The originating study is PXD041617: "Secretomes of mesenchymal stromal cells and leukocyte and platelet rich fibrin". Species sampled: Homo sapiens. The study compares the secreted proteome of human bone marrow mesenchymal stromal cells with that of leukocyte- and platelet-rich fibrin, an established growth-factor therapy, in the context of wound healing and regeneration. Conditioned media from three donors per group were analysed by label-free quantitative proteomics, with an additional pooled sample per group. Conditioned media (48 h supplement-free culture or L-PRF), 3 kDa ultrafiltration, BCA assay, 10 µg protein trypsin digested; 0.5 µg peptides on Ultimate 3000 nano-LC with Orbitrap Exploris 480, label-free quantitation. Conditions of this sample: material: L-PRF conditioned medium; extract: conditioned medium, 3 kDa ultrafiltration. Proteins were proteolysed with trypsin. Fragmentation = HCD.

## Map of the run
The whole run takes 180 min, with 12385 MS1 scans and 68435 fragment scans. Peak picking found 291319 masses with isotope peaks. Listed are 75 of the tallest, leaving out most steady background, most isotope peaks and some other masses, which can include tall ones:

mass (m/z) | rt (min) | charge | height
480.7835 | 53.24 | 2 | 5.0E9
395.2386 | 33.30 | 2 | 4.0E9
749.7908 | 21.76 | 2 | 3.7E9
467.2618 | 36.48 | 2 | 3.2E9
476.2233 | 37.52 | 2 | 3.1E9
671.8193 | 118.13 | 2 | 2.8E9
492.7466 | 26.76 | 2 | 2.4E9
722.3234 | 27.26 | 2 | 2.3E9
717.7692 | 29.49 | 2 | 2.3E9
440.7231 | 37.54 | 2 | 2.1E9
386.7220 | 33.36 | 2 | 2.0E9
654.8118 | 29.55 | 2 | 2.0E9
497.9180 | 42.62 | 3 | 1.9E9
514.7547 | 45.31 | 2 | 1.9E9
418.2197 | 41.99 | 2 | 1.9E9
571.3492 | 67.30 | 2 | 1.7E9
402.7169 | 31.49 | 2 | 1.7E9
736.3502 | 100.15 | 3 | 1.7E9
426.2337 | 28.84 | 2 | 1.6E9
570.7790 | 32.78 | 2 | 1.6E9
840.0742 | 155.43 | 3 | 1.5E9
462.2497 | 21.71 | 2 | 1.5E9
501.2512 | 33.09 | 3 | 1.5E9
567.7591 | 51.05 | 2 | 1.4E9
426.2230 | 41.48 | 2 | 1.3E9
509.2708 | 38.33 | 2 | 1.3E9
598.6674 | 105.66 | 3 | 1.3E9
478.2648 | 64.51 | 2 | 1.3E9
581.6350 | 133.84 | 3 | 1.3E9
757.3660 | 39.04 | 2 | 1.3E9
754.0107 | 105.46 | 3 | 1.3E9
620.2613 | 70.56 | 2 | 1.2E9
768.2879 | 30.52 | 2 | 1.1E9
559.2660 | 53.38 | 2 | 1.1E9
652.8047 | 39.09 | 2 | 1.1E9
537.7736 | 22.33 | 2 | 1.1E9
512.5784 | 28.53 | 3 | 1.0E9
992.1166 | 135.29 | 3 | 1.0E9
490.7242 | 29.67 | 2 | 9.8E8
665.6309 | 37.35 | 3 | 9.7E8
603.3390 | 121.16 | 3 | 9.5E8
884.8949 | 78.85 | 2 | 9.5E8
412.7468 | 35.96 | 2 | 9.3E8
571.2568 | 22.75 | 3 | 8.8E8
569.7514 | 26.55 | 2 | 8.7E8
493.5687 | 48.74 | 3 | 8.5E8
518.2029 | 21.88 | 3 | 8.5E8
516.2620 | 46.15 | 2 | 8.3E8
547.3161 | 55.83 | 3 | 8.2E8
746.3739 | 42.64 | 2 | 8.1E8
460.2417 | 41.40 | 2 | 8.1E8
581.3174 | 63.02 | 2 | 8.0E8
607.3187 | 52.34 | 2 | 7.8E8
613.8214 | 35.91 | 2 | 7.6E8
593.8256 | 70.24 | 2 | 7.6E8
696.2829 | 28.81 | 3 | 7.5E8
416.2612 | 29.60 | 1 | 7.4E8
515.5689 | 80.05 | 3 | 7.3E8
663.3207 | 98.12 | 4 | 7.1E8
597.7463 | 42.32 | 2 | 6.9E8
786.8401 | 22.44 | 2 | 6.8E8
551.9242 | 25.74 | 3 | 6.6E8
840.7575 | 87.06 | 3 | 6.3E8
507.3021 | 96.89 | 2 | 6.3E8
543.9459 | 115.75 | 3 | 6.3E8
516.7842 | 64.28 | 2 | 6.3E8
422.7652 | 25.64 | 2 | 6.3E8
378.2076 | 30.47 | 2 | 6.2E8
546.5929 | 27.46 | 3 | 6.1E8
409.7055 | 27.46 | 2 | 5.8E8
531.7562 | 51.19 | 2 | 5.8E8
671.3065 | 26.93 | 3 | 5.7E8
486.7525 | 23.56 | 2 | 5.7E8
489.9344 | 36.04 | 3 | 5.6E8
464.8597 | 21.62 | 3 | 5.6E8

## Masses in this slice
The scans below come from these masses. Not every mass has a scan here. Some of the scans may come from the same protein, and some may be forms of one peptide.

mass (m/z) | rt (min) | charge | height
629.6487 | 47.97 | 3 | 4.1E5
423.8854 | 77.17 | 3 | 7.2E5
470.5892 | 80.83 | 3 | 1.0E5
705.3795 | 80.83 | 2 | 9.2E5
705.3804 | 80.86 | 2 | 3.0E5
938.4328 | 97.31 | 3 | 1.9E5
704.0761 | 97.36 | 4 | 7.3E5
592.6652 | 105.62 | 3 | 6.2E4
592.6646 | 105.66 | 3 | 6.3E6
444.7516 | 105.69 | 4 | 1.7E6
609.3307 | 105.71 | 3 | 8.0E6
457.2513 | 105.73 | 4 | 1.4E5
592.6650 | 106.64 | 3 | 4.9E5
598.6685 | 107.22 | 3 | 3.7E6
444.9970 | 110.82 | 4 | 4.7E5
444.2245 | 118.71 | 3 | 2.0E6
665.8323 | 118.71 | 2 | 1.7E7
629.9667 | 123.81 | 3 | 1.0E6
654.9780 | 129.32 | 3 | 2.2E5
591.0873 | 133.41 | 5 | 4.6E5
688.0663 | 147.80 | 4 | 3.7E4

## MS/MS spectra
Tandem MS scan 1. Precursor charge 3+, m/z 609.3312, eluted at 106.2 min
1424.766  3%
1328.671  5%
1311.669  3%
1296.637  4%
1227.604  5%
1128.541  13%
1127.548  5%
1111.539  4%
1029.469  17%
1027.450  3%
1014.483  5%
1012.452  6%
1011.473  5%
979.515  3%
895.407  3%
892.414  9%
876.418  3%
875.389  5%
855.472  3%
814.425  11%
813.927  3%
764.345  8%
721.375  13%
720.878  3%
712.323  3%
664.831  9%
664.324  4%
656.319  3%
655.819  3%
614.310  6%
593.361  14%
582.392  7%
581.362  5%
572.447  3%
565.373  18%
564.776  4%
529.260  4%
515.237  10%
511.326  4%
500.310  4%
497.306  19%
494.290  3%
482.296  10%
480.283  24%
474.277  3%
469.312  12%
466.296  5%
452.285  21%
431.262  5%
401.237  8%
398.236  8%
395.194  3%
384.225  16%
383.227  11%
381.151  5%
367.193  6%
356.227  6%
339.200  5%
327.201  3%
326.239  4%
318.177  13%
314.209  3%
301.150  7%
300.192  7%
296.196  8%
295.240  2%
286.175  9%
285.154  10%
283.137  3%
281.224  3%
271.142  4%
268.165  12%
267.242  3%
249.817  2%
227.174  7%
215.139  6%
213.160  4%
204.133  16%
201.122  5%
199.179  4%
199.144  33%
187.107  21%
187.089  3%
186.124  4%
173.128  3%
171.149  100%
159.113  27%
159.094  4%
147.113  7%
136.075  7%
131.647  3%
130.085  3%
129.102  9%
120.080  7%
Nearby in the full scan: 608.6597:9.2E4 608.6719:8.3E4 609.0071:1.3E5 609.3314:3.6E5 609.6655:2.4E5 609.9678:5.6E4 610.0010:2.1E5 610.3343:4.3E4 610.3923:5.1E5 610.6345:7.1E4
Ion assignments: 147.113 (y1 +K), 204.133 (y2 +G), 318.177 (y3 +N), 431.262 (y4 +L), 892.414 (y7 +QDW(diox)), 1029.469 (y8 +H), 515.237 (y8^2+), 1128.541 (y9 +V), 564.776 (y9^2+), 1227.604 (y10 +V), 614.310 (y10^2+), 1328.671 (y11 +T), 664.831 (y11^2+), 721.375 (y12^2+ +L), 814.425 (y14^2+ +SV), 199.144 (b2 +VV), 286.175 (b3 +S), 129.102 (y1-H2O), 130.085 (y1-NH3), 186.124 (y2-H2O), 187.107 (y2-NH3), 301.150 (y3-NH3), 875.389 (y7-NH3), 1011.473 (y8-H2O), 1012.452 (y8-NH3), 655.819 (y11-H2O^2+), 656.319 (y11-NH3^2+), 268.165 (b3-H2O), 581.362 (b6-H2O), 171.149 (a2), 173.128 (internal TV-CO), 201.122 (internal TV), 213.160 (internal VL), 215.139 (internal LT), 285.154 (internal LNG), 296.196 (internal VLT-H2O), 300.192 (internal SVL), 314.209 (internal VLT), 381.151 (internal HQD), 401.237 (internal SVLT), 159.094 (Imm-W)
Putative peptide: VVSVLTVVHQDW(diox)LNGK (probable, 85%); else something unlisted (unlikely, 15%)
Source protein: Immunoglobulin heavy constant gamma 2 (IGHG2, P01859)

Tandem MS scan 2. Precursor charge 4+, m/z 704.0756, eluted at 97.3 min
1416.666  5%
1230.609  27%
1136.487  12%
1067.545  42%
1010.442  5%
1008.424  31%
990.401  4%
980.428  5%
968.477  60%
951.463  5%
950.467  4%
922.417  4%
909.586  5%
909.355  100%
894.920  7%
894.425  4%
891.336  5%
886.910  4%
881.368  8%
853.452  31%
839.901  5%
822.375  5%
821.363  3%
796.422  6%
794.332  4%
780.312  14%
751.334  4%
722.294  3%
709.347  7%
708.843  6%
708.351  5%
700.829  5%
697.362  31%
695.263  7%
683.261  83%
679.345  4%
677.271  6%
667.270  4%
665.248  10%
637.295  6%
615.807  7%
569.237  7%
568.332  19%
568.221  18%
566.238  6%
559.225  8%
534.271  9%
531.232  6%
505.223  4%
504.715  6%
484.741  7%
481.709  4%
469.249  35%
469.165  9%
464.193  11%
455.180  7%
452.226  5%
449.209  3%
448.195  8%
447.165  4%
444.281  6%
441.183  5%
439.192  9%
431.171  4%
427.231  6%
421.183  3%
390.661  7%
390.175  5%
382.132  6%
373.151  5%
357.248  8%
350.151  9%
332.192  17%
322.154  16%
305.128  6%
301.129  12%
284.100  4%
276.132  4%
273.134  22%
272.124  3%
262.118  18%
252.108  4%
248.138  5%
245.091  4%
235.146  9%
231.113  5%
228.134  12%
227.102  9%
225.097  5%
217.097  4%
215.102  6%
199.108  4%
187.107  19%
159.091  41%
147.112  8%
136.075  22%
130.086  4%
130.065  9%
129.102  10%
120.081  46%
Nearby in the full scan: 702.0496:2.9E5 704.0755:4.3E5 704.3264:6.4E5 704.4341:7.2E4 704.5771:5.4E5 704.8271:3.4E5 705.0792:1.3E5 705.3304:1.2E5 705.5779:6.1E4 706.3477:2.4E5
Ion assignments: 147.112 (y1 +K), 332.192 (y3 +NA), 469.249 (y4 +H), 697.362 (y6 +EV), 796.422 (y7 +V), 853.452 (y8 +G), 427.231 (y8^2+), 968.477 (y9 +D), 484.741 (y9^2+), 1067.545 (y10 +V), 534.271 (y10^2+), 1230.609 (y11 +Y), 615.807 (y11^2+), 708.843 (y12^2+ +W), 215.102 (b2 +DV), 439.192 (b4 +SH), 683.261 (b6 +ED), 780.312 (b7 +P), 390.661 (b7^2+), 909.355 (b8 +E), 455.180 (b8^2+), 1008.424 (b9 +V), 504.715 (b9^2+), 1136.487 (b10 +Q), 129.102 (y1-H2O), 130.086 (y1-NH3), 452.226 (y4-NH3), 679.345 (y6-H2O), 950.467 (y9-H2O), 894.425 (y15-H2O^2+), 894.920 (y15-NH3^2+), 421.183 (b4-H2O), 665.248 (b6-H2O), 891.336 (b8-H2O), 187.107 (a2), 980.428 (a9), 199.108 (internal PE-CO), 225.097 (internal SH), 227.102 (internal PE), 228.134 (internal VQ), 248.138 (internal QF-CO), 252.108 (internal HN), 262.118 (internal FN), 272.124 (internal VDG), 273.134 (internal NW-CO), 276.132 (internal QF), 301.129 (internal NW), 322.154 (internal WY-CO), 350.151 (internal WY), 382.132 (internal HED), 390.175 (internal QFN), 448.195 (internal FNW), 464.193 (internal NWY), 469.165 (internal SHED), 120.081 (Imm-F), 136.075 (Imm-Y), 159.091 (Imm-W), 709.347 (y12^2+ isotope)
Putative peptide: DVSHEDPEVQFNWYVDGVEVHNAK (confident, 99%)
Source protein: Immunoglobulin heavy constant gamma 2 (IGHG2, P01859)

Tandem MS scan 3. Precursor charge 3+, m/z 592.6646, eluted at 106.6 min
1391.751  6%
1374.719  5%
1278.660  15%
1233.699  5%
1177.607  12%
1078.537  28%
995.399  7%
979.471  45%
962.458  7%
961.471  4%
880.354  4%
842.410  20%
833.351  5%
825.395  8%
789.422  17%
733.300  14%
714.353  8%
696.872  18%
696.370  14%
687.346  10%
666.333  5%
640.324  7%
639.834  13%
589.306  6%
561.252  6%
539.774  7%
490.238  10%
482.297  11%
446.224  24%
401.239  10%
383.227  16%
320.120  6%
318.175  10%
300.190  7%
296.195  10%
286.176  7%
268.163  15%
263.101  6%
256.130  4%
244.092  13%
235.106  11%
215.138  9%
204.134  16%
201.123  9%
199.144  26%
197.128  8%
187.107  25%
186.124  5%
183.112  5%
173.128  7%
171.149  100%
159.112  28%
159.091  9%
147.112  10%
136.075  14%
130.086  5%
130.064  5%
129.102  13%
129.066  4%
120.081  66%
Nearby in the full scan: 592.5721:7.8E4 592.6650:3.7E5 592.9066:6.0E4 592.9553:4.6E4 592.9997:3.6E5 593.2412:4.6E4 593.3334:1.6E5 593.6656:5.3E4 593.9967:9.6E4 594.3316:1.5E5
Relative to scan 1, this peptide measures about 50.00 Da lighter. The peaks in common include that scan's b2, b3, y1, y2 and y3. Moved by the same mass, divided by the ion's charge: scan 1's y7 to 842.410, y8 to 979.471, y8^2+ to 490.238, y9 to 1078.537, y9^2+ to 539.774.
Ion assignments: 147.112 (y1 +K), 204.134 (y2 +G), 318.175 (y3 +N), 714.353 (y6 +D(-h2o)WL), 842.410 (y7 +Q), 979.471 (y8 +H), 490.238 (y8^2+), 1078.537 (y9 +V), 539.774 (y9^2+), 1177.607 (y10 +V), 589.306 (y10^2+), 1278.660 (y11 +T), 639.834 (y11^2+), 1391.751 (y12 +L), 696.370 (y12^2+), 789.422 (y14^2+ +SV), 199.144 (b2 +VV), 286.176 (b3 +S), 129.102 (y1-H2O), 130.086 (y1-NH3), 186.124 (y2-H2O), 187.107 (y2-NH3), 825.395 (y7-NH3), 961.471 (y8-H2O), 962.458 (y8-NH3), 1374.719 (y12-NH3), 268.163 (b3-H2O), 171.149 (a2), 173.128 (internal TV-CO), 183.112 (internal TV-H2O), 197.128 (internal LT-H2O), 201.123 (internal TV), 215.138 (internal LT), 300.190 (internal SVL), 401.239 (internal SVLT), 159.091 (Imm-W), 696.872 (y12^2+ isotope)
Putative peptide: VVSVLTVVHQD(-h2o)WLNGK (probable, 85%); else something unlisted (unlikely, 15%)
Source protein: Immunoglobulin heavy constant gamma 2 (IGHG2, P01859)

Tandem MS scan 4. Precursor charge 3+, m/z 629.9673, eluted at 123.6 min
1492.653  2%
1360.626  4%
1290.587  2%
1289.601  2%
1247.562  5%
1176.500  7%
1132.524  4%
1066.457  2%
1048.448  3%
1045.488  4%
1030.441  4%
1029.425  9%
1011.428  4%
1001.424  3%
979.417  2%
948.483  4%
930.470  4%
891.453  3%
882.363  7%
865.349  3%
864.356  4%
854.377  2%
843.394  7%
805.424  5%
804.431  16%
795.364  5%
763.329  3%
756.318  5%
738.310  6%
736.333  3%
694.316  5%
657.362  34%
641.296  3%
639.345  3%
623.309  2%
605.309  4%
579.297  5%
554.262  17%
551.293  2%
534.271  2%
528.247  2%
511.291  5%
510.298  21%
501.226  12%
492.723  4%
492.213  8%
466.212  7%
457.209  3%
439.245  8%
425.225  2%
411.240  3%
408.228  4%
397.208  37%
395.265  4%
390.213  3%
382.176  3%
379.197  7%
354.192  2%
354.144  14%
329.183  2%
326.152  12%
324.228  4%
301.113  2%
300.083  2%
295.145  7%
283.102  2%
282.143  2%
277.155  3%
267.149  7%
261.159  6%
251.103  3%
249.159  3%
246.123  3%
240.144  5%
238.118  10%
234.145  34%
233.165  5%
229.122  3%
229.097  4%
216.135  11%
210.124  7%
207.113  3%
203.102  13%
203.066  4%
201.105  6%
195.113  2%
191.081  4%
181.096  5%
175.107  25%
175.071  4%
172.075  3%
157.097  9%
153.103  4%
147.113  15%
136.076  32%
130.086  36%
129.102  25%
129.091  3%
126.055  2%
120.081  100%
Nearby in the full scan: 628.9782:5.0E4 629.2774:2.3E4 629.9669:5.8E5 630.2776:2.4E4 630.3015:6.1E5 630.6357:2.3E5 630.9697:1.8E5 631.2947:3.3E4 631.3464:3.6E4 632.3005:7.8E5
Ion assignments: 147.113 (y1 +K), 234.145 (y2 +S), 510.298 (y4 +LY), 657.362 (y5 +F), 329.183 (y5^2+), 804.431 (y6 +F), 891.453 (y7 +S), 948.483 (y8 +G), 1045.488 (y9 +D(-h2o)), 1132.524 (y10 +S), 1247.562 (y11 +D), 1360.626 (y12 +L), 203.102 (b2 +TT), 397.208 (b4 +PP), 528.247 (b5 +M), 843.394 (b8 +LDS), 129.102 (y1-H2O), 130.086 (y1-NH3), 216.135 (y2-H2O), 639.345 (y5-H2O), 930.470 (y8-H2O), 282.143 (b3-H2O), 379.197 (b4-H2O), 979.417 (b10-H2O), 1066.457 (b11-H2O), 175.107 (a2), 175.071 (internal DS-CO), 195.113 (internal PP), 203.066 (internal DS), 233.165 (internal FL-CO), 249.159 (internal LY-CO), 251.103 (internal YS), 261.159 (internal FL), 267.149 (internal FF-CO), 277.155 (internal LY), 295.145 (internal FF), 300.083 (internal DSD(-h2o)), 326.152 (internal PPM), 382.176 (internal SFF), 408.228 (internal FFL), 457.209 (internal PMLD), 554.262 (internal PPMLD), 641.296 (internal PPMLDS), 120.081 (Imm-F), 136.076 (Imm-Y)
Putative peptide: TTPPMLDSD(-h2o)GSFFLYSK (likely, 65%); else TTPPMLDS(-h2o)DGSFFLYSK (unlikely, 20%); else something unlisted (unlikely, 15%)
Source protein: Immunoglobulin heavy constant gamma 2 (IGHG2, P01859) (or a close relative)

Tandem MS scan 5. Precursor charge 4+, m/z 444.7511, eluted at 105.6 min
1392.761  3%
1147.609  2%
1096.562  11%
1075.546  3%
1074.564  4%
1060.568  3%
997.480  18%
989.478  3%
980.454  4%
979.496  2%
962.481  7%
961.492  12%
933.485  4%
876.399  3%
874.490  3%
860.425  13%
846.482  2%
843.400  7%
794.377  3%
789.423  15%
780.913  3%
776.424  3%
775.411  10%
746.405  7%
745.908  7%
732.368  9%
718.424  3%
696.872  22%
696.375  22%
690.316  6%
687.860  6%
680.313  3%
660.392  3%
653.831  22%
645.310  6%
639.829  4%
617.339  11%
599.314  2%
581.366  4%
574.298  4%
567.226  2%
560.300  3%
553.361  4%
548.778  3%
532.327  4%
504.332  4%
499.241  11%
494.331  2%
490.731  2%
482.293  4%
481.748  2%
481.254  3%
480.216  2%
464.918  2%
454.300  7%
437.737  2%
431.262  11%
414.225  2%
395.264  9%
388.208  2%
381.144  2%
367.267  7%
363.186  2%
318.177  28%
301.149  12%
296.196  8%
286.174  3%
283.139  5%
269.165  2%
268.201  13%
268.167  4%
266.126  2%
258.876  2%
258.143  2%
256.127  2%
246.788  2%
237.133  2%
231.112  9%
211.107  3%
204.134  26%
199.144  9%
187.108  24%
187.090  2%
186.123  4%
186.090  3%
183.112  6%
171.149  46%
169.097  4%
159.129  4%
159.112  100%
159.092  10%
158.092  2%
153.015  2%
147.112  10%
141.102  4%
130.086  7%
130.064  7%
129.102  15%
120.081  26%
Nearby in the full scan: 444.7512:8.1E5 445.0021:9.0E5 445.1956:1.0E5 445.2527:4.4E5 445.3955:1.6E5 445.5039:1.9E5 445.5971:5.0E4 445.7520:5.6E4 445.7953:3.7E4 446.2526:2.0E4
The same neutral mass as scan 3, in a different charge state. A modification may sit on another residue here, which would move the fragments between the two sites. Shared peaks include that scan's b2, b3, y1, y2, y3, y11^2+, y12^2+ and y14^2+.
Ion assignments: 147.112 (y1 +K), 204.134 (y2 +G), 318.177 (y3 +N), 431.262 (y4 +L), 617.339 (y5 +W), 732.368 (y6 +D), 860.425 (y7 +Q), 997.480 (y8 +H), 499.241 (y8^2+), 1096.562 (y9 +V), 548.778 (y9^2+), 639.829 (y11^2+ +T(-h2o)V), 696.375 (y12^2+ +L), 745.908 (y13^2+ +V), 789.423 (y14^2+ +S), 199.144 (b2 +VV), 286.174 (b3 +S), 581.366 (b6 +VLT(-h2o)), 129.102 (y1-H2O), 130.086 (y1-NH3), 186.123 (y2-H2O), 187.108 (y2-NH3), 301.149 (y3-NH3), 843.400 (y7-NH3), 980.454 (y8-NH3), 490.731 (y8-NH3^2+), 687.860 (y12-NH3^2+), 780.913 (y14-NH3^2+), 268.167 (b3-H2O), 171.149 (a2), 183.112 (internal T(-h2o)V), 237.133 (internal VH), 266.126 (internal HQ), 296.196 (internal VLT(-h2o)), 395.264 (internal VLT(-h2o)V), 480.216 (internal VHQD), 567.226 (internal HQDW), 159.092 (Imm-W), 696.872 (y12^2+ isotope), 746.405 (y13^2+ isotope)
Putative peptide: VVSVLT(-h2o)VVHQDWLNGK (probable, 85%); else something unlisted (unlikely, 15%)
Source protein: Immunoglobulin heavy constant gamma 2 (IGHG2, P01859)

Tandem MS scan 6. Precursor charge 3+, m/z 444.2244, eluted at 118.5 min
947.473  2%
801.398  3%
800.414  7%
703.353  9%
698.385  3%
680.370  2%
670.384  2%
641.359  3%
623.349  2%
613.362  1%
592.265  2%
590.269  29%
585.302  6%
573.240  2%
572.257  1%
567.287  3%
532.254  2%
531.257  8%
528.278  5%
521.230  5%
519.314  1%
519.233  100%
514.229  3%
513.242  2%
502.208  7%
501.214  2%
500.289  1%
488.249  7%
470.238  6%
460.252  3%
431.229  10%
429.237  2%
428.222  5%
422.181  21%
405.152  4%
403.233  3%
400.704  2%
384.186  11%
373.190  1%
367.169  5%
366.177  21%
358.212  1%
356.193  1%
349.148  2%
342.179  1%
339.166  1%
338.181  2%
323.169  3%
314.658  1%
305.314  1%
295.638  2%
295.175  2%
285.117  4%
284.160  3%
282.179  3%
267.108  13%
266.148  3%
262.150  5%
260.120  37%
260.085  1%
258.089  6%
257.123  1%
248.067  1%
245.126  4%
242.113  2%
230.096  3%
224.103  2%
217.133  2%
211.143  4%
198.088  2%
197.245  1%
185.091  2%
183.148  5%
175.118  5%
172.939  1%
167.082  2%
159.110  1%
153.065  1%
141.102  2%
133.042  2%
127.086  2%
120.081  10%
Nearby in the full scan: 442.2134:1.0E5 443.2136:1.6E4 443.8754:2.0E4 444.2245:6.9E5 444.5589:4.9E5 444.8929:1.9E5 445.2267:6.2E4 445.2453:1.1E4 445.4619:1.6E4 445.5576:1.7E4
Ion assignments: 175.118 (y1 +R), 262.150 (y2 +S), 422.181 (y3 +C(cam)), 519.233 (y4 +P), 260.120 (y4^2+), 590.269 (y5 +A), 295.638 (y5^2+), 703.353 (y6 +L), 800.414 (y7 +P), 400.704 (y7^2+), 947.473 (y8 +F), 567.287 (y10^2+ +SV), 198.088 (b2 +(carb)-GP), 285.117 (b3 +S), 384.186 (b4 +V), 531.257 (b5 +F), 245.126 (y2-NH3), 405.152 (y3-NH3), 502.208 (y4-NH3), 572.257 (y5-H2O), 573.240 (y5-NH3), 267.108 (b3-H2O), 366.177 (b4-H2O), 513.242 (b5-H2O), 257.123 (a3), 356.193 (a4), 167.082 (internal PS-H2O), 183.148 (internal PL-CO), 185.091 (internal PS), 211.143 (internal PL), 230.096 (internal PC(cam)-CO), 248.067 (internal C(cam)S), 258.089 (internal PC(cam)), 266.148 (internal PSV-H2O), 282.179 (internal PLA), 284.160 (internal PSV), 358.212 (internal FPL), 431.229 (internal PSVF), 528.278 (internal PSVFP), 120.081 (Imm-F), 133.042 (Imm-C(cam))
Putative peptide: (carb)-GPSVFPLAPC(cam)SR (probable, 85%); else something unlisted (unlikely, 15%)
Source protein: Immunoglobulin heavy constant gamma 2 (IGHG2, P01859) (or a close relative)

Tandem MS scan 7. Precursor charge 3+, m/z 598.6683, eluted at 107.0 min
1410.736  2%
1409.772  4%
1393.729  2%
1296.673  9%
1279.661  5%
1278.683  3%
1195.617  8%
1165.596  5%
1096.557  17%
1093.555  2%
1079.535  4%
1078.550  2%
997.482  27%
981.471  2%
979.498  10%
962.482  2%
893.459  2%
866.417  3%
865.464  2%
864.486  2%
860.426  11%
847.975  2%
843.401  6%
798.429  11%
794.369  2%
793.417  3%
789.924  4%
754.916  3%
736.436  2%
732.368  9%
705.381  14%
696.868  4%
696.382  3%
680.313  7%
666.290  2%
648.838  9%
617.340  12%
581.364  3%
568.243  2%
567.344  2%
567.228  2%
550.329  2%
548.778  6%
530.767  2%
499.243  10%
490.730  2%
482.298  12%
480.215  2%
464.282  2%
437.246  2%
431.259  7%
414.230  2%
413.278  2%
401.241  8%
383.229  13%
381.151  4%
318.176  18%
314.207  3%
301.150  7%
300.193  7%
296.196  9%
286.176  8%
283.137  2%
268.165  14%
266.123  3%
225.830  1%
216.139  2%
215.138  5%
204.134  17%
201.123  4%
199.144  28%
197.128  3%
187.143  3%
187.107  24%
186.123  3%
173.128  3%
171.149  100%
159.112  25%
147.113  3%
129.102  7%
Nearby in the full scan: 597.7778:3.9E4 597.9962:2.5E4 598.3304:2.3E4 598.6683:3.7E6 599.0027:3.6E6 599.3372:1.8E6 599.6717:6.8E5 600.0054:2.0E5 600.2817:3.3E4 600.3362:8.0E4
Against scan 5, the neutral mass is about 18.01 Da heavier. Recurring here: that scan's y4, y5, y6, y7, y8, y8^2+, y9 and y9^2+. Shifted by that mass, divided by the ion's charge: scan 5's y11^2+ to 648.838, y12^2+ to 705.381, y13^2+ to 754.916, y14^2+ to 798.429.
Ion assignments: 147.113 (y1 +K), 204.134 (y2 +G), 318.176 (y3 +N), 431.259 (y4 +L), 617.340 (y5 +W), 732.368 (y6 +D), 860.426 (y7 +Q), 997.482 (y8 +H), 499.243 (y8^2+), 1096.557 (y9 +V), 548.778 (y9^2+), 1195.617 (y10 +V), 1296.673 (y11 +T), 648.838 (y11^2+), 705.381 (y12^2+ +L), 754.916 (y13^2+ +V), 798.429 (y14^2+ +S), 847.975 (y15^2+ +V), 199.144 (b2 +VV), 286.176 (b3 +S), 129.102 (y1-H2O), 186.123 (y2-H2O), 187.107 (y2-NH3), 301.150 (y3-NH3), 414.230 (y4-NH3), 843.401 (y7-NH3), 490.730 (y8-NH3^2+), 1078.550 (y9-H2O), 1079.535 (y9-NH3), 696.382 (y12-H2O^2+), 696.868 (y12-NH3^2+), 789.924 (y14-NH3^2+), 268.165 (b3-H2O), 581.364 (b6-H2O), 171.149 (a2), 173.128 (internal TV-CO), 187.143 (internal LT-CO), 197.128 (internal LT-H2O), 201.123 (internal TV), 215.138 (internal LT), 266.123 (internal HQ), 296.196 (internal VLT-H2O), 300.193 (internal SVL), 314.207 (internal VLT), 381.151 (internal HQD), 401.241 (internal SVLT), 413.278 (internal VLTV), 567.228 (internal HQDW), 216.139 (internal LT isotope)
Putative peptide: VVSVLTVVHQDWLNGK (confident, 99%)
Source protein: Immunoglobulin heavy constant gamma 2 (IGHG2, P01859)

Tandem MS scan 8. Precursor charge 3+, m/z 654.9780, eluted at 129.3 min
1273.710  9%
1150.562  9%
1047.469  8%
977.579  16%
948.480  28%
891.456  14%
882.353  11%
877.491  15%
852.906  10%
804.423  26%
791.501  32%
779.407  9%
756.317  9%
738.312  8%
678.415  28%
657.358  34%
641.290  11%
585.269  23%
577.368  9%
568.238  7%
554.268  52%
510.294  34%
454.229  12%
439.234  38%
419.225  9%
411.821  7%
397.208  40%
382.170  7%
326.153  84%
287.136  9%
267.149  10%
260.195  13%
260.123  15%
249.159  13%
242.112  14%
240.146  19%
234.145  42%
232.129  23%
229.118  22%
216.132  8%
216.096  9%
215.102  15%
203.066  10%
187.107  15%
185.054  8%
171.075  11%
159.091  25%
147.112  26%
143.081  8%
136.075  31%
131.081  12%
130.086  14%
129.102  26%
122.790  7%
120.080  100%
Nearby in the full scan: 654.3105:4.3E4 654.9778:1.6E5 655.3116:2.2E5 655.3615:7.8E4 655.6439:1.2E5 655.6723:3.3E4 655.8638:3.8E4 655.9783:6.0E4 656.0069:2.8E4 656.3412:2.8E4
Ion assignments: 147.112 (y1 +K), 234.145 (y2 +S), 397.208 (y3 +Y), 510.294 (y4 +L), 657.358 (y5 +F), 804.423 (y6 +F), 891.456 (y7 +S), 948.480 (y8 +G), 260.123 (b2 +(cam)-TT), 454.229 (b4 +PP), 585.269 (b5 +M), 129.102 (y1-H2O), 130.086 (y1-NH3), 216.132 (y2-H2O), 242.112 (b2-H2O), 131.081 (a1), 232.129 (a2), 185.054 (internal DS-H2O), 203.066 (internal DS), 229.118 (internal LD), 326.153 (internal PPM), 439.234 (internal PPML), 641.290 (internal PPMLDS), 120.080 (Imm-F), 136.075 (Imm-Y)
Putative peptide: (cam)-TTPPMLDSDGSFFLYSK (likely, 70%); else something unlisted (unlikely, 30%)
Source protein: Immunoglobulin heavy constant gamma 2 (IGHG2, P01859) (or a close relative), if the peptide is right

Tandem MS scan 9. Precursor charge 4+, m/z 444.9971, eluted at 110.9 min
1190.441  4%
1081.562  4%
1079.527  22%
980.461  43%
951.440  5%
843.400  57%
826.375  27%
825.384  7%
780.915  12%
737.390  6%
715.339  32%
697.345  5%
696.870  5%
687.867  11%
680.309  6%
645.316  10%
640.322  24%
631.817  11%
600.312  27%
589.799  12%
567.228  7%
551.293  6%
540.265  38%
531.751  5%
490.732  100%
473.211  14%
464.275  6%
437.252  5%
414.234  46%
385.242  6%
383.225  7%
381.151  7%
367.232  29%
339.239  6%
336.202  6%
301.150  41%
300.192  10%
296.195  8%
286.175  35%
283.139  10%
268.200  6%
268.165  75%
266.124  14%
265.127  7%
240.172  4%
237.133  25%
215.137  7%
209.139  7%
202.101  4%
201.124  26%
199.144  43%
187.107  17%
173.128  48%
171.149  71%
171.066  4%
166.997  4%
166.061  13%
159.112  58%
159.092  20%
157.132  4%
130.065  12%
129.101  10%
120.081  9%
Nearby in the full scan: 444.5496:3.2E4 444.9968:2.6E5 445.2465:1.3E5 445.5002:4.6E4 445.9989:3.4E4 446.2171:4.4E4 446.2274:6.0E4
Relative to scan 7, this peptide measures about 17.02 Da lighter. Shared peaks include scan 7's b2 and b3. Shifted by that mass: scan 7's y3 to 301.150, y4 to 414.234, y5 to 600.312, y6 to 715.339, y7 to 843.400.
Ion assignments: 301.150 (y3 +N(-nh3)GK), 414.234 (y4 +L), 600.312 (y5 +W), 715.339 (y6 +D), 843.400 (y7 +Q), 980.461 (y8 +H), 490.732 (y8^2+), 1079.527 (y9 +V), 540.265 (y9^2+), 589.799 (y10^2+ +V), 640.322 (y11^2+ +T), 696.870 (y12^2+ +L), 199.144 (b2 +VV), 286.175 (b3 +S), 385.242 (b4 +V), 129.101 (y1-H2O), 187.107 (y2-NH3), 283.139 (y3-H2O), 825.384 (y7-H2O), 826.375 (y7-NH3), 531.751 (y9-NH3^2+), 687.867 (y12-H2O^2+), 737.390 (y13-H2O^2+), 780.915 (y14-H2O^2+), 268.165 (b3-H2O), 367.232 (b4-H2O), 171.149 (a2), 173.128 (internal TV-CO), 201.124 (internal TV), 209.139 (internal VH-CO), 215.137 (internal LT), 237.133 (internal VH), 266.124 (internal HQ), 300.192 (internal SVL), 336.202 (internal VVH), 381.151 (internal HQD), 437.252 (internal TVVH), 567.228 (internal HQDW), 159.092 (Imm-W)
Putative peptide: VVSVLTVVHQDWLN(-nh3)GK (possible, 60%); else something unlisted (possible, 40%)
Source protein: Immunoglobulin heavy constant gamma 2 (IGHG2, P01859), if the peptide is right

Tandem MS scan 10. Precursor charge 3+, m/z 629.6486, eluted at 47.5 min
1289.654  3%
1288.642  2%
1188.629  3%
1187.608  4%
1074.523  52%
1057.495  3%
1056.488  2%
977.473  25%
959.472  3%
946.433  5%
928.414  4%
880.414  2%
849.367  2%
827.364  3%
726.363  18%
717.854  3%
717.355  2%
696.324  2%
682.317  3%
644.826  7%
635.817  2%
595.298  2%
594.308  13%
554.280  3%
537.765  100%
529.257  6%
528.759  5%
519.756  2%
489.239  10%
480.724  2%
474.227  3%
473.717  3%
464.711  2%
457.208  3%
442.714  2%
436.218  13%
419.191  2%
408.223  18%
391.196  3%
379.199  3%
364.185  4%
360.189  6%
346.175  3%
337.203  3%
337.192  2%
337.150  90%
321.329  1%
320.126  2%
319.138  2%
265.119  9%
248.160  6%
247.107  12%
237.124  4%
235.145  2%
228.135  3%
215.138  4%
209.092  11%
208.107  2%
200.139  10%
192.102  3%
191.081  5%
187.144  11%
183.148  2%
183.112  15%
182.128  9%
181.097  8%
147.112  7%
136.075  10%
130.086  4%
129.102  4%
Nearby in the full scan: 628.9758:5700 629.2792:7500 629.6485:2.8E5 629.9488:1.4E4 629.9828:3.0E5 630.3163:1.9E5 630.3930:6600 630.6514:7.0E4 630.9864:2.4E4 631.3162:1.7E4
Ion assignments: 147.112 (y1 +K), 248.160 (y2 +T), 379.199 (y3 +M), 880.414 (y7), 977.473 (y8 +P), 489.239 (y8^2+), 1074.523 (y9 +P), 537.765 (y9^2+), 1187.608 (y10 +L), 594.308 (y10^2+), 1288.642 (y11 +T), 644.826 (y11^2+), 726.363 (y12^2+ +Y), 209.092 (b2 +(pyro)-EP), 337.150 (b3 +Q), 436.218 (b4 +V), 129.102 (y1-H2O), 130.086 (y1-NH3), 480.724 (y8-NH3^2+), 1057.495 (y9-NH3), 528.759 (y9-H2O^2+), 529.257 (y9-NH3^2+), 635.817 (y11-H2O^2+), 717.355 (y12-H2O^2+), 717.854 (y12-NH3^2+), 191.081 (b2-H2O), 319.138 (b3-H2O), 320.126 (b3-NH3), 419.191 (b4-NH3), 682.317 (b6-H2O), 181.097 (a2), 408.223 (a4), 187.144 (internal TL-CO), 200.139 (internal QV-CO), 215.138 (internal TL), 228.135 (internal QV), 237.124 (internal YT-CO), 247.107 (internal YT-H2O), 265.119 (internal YT), 346.175 (internal VYT-H2O), 364.185 (internal VYT), 391.196 (internal QVY), 696.324 (internal PPSREE), 136.075 (Imm-Y)
Putative peptide: (pyro)-EPQVYTLPPSREEMTK (likely, 75%); else something unlisted (unlikely, 25%)
Source protein: Immunoglobulin heavy constant gamma 2 (IGHG2, P01859) (or a close relative), if the peptide is right

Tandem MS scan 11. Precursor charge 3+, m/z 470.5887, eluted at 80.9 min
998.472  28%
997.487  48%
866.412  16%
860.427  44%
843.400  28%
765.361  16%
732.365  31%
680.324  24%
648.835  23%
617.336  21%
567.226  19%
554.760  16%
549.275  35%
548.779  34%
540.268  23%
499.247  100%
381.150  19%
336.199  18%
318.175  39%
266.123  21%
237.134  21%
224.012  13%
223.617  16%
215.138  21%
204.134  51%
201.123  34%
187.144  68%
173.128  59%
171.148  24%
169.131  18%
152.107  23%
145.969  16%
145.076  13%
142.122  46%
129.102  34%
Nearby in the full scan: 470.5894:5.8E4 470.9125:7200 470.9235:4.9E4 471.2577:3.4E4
Against scan 7, this peptide measures about 384.24 Da lighter. The peaks in common include that scan's y3, y5, y6, y7, y8, y8^2+, y9^2+ and y11^2+.
Ion assignments: 204.134 (y2 +GK), 318.175 (y3 +N), 617.336 (y5 +WL), 732.365 (y6 +D), 860.427 (y7 +Q), 997.487 (y8 +H), 499.247 (y8^2+), 548.779 (y9^2+ +V), 648.835 (y11^2+ +TV), 215.138 (b2 +LT), 129.102 (y1-H2O), 843.400 (y7-NH3), 540.268 (y9-NH3^2+), 187.144 (a2), 173.128 (internal TV-CO), 201.123 (internal TV), 237.134 (internal VH), 266.123 (internal HQ), 336.199 (internal VVH), 381.150 (internal HQD), 567.226 (internal HQDW), 549.275 (y9^2+ isotope)
Putative peptide: LTVVHQDWLNGK (confident, 99%)
Source protein: Immunoglobulin heavy constant gamma 2 (IGHG2, P01859)

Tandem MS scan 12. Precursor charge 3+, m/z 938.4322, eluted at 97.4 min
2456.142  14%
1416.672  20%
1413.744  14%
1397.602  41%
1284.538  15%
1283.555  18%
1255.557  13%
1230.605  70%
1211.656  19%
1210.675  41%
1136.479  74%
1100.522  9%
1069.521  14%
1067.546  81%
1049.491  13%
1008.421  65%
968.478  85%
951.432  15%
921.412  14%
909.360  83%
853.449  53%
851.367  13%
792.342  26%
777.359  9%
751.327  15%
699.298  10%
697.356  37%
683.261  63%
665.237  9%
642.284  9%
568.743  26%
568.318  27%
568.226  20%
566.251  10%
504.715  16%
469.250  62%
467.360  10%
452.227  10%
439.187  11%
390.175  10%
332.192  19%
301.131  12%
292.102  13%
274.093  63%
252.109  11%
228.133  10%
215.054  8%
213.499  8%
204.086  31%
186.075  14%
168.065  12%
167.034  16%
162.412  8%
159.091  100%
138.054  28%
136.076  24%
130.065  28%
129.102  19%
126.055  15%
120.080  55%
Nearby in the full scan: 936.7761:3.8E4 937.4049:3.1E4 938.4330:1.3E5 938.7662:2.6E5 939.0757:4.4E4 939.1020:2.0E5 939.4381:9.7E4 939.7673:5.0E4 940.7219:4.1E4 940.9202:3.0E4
Same neutral mass as scan 2, at another charge and at about the same time. Recurring here: scan 2's b10, y3, y4, y6, y8, y9, y10 and y11.
Ion assignments: 332.192 (y3 +NAK), 469.250 (y4 +H), 568.318 (y5 +V), 697.356 (y6 +E), 853.449 (y8 +GV), 968.478 (y9 +D), 1067.546 (y10 +V), 1230.605 (y11 +Y), 1416.672 (y12 +W), 439.187 (b4), 568.226 (b5 +E), 683.261 (b6 +D), 909.360 (b8 +PE), 1008.421 (b9 +V), 504.715 (b9^2+), 1136.479 (b10 +Q), 568.743 (b10^2+), 1283.555 (b11 +F), 642.284 (b11^2+), 1397.602 (b12 +N), 699.298 (b12^2+), 792.342 (b13^2+ +W), 129.102 (y1-H2O), 452.227 (y4-NH3), 1255.557 (a11), 228.133 (internal VQ), 252.109 (internal HN), 390.175 (internal QFN), 120.080 (Imm-F), 136.076 (Imm-Y), 159.091 (Imm-W)
Putative peptide: DVSHEDPEVQFNWYVDGVEVHNAK (confident, 99%)
Source protein: Immunoglobulin heavy constant gamma 2 (IGHG2, P01859)

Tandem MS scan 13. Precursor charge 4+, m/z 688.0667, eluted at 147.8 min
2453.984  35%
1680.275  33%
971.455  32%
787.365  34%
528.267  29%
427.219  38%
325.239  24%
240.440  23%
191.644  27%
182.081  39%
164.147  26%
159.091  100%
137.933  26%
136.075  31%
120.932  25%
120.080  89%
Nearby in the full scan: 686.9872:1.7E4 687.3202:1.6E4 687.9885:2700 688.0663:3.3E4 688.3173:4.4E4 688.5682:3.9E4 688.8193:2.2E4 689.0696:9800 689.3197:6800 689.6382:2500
Ion assignments: 182.081 (y1 +Y), 427.219 (b4), 528.267 (b5 +T), 787.365 (b7 +C(cam)V), 120.080 (Imm-F), 136.075 (Imm-Y), 159.091 (Imm-W)
Putative peptide: TPEVTC(cam)VVVDVSHEDPEVQFNWY (possible, 60%); else something unlisted (possible, 40%)
Source protein: Immunoglobulin heavy constant gamma 2 (IGHG2, P01859), if the peptide is right

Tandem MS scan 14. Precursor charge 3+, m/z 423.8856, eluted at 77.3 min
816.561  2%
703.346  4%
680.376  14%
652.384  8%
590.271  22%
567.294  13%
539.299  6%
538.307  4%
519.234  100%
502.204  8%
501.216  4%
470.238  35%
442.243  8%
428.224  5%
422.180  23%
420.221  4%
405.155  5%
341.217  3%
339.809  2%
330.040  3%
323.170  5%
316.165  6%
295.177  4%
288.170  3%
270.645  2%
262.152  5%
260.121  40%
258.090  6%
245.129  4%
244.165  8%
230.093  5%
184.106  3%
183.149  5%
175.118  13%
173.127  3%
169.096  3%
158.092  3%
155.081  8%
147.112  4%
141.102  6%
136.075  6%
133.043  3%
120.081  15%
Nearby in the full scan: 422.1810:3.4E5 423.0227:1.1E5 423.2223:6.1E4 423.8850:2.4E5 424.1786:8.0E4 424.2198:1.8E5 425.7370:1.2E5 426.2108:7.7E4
Relative to scan 6, the neutral mass is about 61.02 Da lighter. Shared peaks include that scan's y1, y2, y3, y4, y4^2+, y5 and y6. Moved by the same mass: scan 6's b4 to 323.170, b5 to 470.238.
Ion assignments: 175.118 (y1 +R), 262.152 (y2 +S), 422.180 (y3 +C(cam)), 519.234 (y4 +P), 260.121 (y4^2+), 590.271 (y5 +A), 703.346 (y6 +L), 155.081 (b2 +GP), 323.170 (b4 +S(-h2o)V), 470.238 (b5 +F), 567.294 (b6 +P), 680.376 (b7 +L), 158.092 (y1-NH3), 405.155 (y3-NH3), 502.204 (y4-NH3), 295.177 (a4), 442.243 (a5), 539.299 (a6), 652.384 (a7), 141.102 (internal S(-h2o)V-CO), 169.096 (internal S(-h2o)V), 230.093 (internal PC(cam)-CO), 245.129 (internal FP), 258.090 (internal PC(cam)), 316.165 (internal S(-h2o)VF), 120.081 (Imm-F), 133.043 (Imm-C(cam))
Putative peptide: GPS(-h2o)VFPLAPC(cam)SR (probable, 85%); else something unlisted (unlikely, 15%)
Source protein: Immunoglobulin heavy constant gamma 2 (IGHG2, P01859) (or a close relative)

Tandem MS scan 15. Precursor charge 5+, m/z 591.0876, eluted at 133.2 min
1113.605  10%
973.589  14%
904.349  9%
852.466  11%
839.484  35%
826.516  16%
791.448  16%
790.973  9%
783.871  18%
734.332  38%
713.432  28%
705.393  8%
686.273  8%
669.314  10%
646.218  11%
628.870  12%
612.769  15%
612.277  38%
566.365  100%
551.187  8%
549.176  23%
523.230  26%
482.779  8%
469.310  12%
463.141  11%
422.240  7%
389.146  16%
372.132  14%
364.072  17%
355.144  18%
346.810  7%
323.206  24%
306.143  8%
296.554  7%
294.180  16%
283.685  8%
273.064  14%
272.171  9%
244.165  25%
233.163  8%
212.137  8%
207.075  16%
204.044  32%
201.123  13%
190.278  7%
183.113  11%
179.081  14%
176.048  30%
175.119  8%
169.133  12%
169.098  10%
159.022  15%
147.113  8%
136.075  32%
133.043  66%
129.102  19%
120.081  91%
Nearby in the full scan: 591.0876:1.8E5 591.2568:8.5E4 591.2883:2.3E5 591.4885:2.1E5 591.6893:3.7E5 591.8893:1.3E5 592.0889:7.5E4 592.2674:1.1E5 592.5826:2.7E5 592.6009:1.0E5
Ion assignments: 147.113 (y1 +K), 244.165 (y2 +P), 469.310 (y4 +PK), 566.365 (y5 +P), 283.685 (y5^2+), 713.432 (y6 +F), 826.516 (y7 +L), 973.589 (y8 +F), 628.870 (y11^2+ +PSV), 790.973 (y15^2+), 839.484 (y16^2+ +P), 204.044 (b1 +(carb)-C(cam)), 364.072 (b2 +C(cam)), 463.141 (b3 +V), 129.102 (y1-H2O), 176.048 (a1), 169.098 (internal PA), 294.180 (internal PPV), 323.206 (internal PPK), 355.144 (internal C(cam)PP), 389.146 (internal C(cam)VE), 422.240 (internal PPVAG), 523.230 (internal PPC(cam)PA), 549.176 (internal C(cam)VEC(cam)), 120.081 (Imm-F), 133.043 (Imm-C(cam))
Putative peptide: (carb)-C(cam)C(cam)VEC(cam)PPC(cam)PAPPVAGPSVFLFPPKPK (probable, 90%)
Source protein: Immunoglobulin heavy constant gamma 2 (IGHG2, P01859)

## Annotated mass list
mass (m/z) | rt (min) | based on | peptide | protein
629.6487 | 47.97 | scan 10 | (pyro)-EPQVYTLPPSREEMTK (uncertain) | IGHG2 (or a close relative), if the peptide is right
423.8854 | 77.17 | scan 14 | GPS(-h2o)VFPLAPC(cam)SR | IGHG2 (or a close relative)
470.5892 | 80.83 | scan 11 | LTVVHQDWLNGK | IGHG2
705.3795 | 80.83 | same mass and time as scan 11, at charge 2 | LTVVHQDWLNGK | IGHG2
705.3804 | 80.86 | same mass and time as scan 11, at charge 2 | LTVVHQDWLNGK | IGHG2
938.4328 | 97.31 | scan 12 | DVSHEDPEVQFNWYVDGVEVHNAK | IGHG2
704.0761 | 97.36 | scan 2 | DVSHEDPEVQFNWYVDGVEVHNAK | IGHG2
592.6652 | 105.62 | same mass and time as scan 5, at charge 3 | VVSVLT(-h2o)VVHQDWLNGK | IGHG2
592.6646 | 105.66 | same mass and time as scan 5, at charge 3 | VVSVLT(-h2o)VVHQDWLNGK | IGHG2
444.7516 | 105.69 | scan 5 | VVSVLT(-h2o)VVHQDWLNGK | IGHG2
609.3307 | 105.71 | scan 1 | VVSVLTVVHQDW(diox)LNGK | IGHG2
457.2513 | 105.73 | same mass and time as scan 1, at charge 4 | VVSVLTVVHQDW(diox)LNGK | IGHG2
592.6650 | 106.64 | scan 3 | VVSVLTVVHQD(-h2o)WLNGK | IGHG2
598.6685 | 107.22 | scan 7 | VVSVLTVVHQDWLNGK | IGHG2
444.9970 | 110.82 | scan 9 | VVSVLTVVHQDWLN(-nh3)GK (uncertain) | IGHG2, if the peptide is right
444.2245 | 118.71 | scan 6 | (carb)-GPSVFPLAPC(cam)SR | IGHG2 (or a close relative)
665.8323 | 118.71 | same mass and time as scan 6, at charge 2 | (carb)-GPSVFPLAPC(cam)SR | IGHG2 (or a close relative)
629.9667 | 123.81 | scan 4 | TTPPMLDSD(-h2o)GSFFLYSK (site uncertain) | IGHG2 (or a close relative)
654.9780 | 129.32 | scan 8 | (cam)-TTPPMLDSDGSFFLYSK (uncertain) | IGHG2 (or a close relative), if the peptide is right
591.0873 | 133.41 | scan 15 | (carb)-C(cam)C(cam)VEC(cam)PPC(cam)PAPPVAGPSVFLFPPKPK | IGHG2
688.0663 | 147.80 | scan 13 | TPEVTC(cam)VVVDVSHEDPEVQFNWY (uncertain) | IGHG2, if the peptide is right

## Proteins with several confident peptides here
- Scans 1, 2, 3, 4, 5, 6, 7, 11, 12, 14 and 15: 6 peptides of Immunoglobulin heavy constant gamma 2 (IGHG2, P01859). These scans cover residues 5-16, 102-127, 144-167, 181-196 and 272-288 of its 395 residues. 2 of the peptides could also come from a close relative. Scans 8, 9, 10 and 13 may belong here too.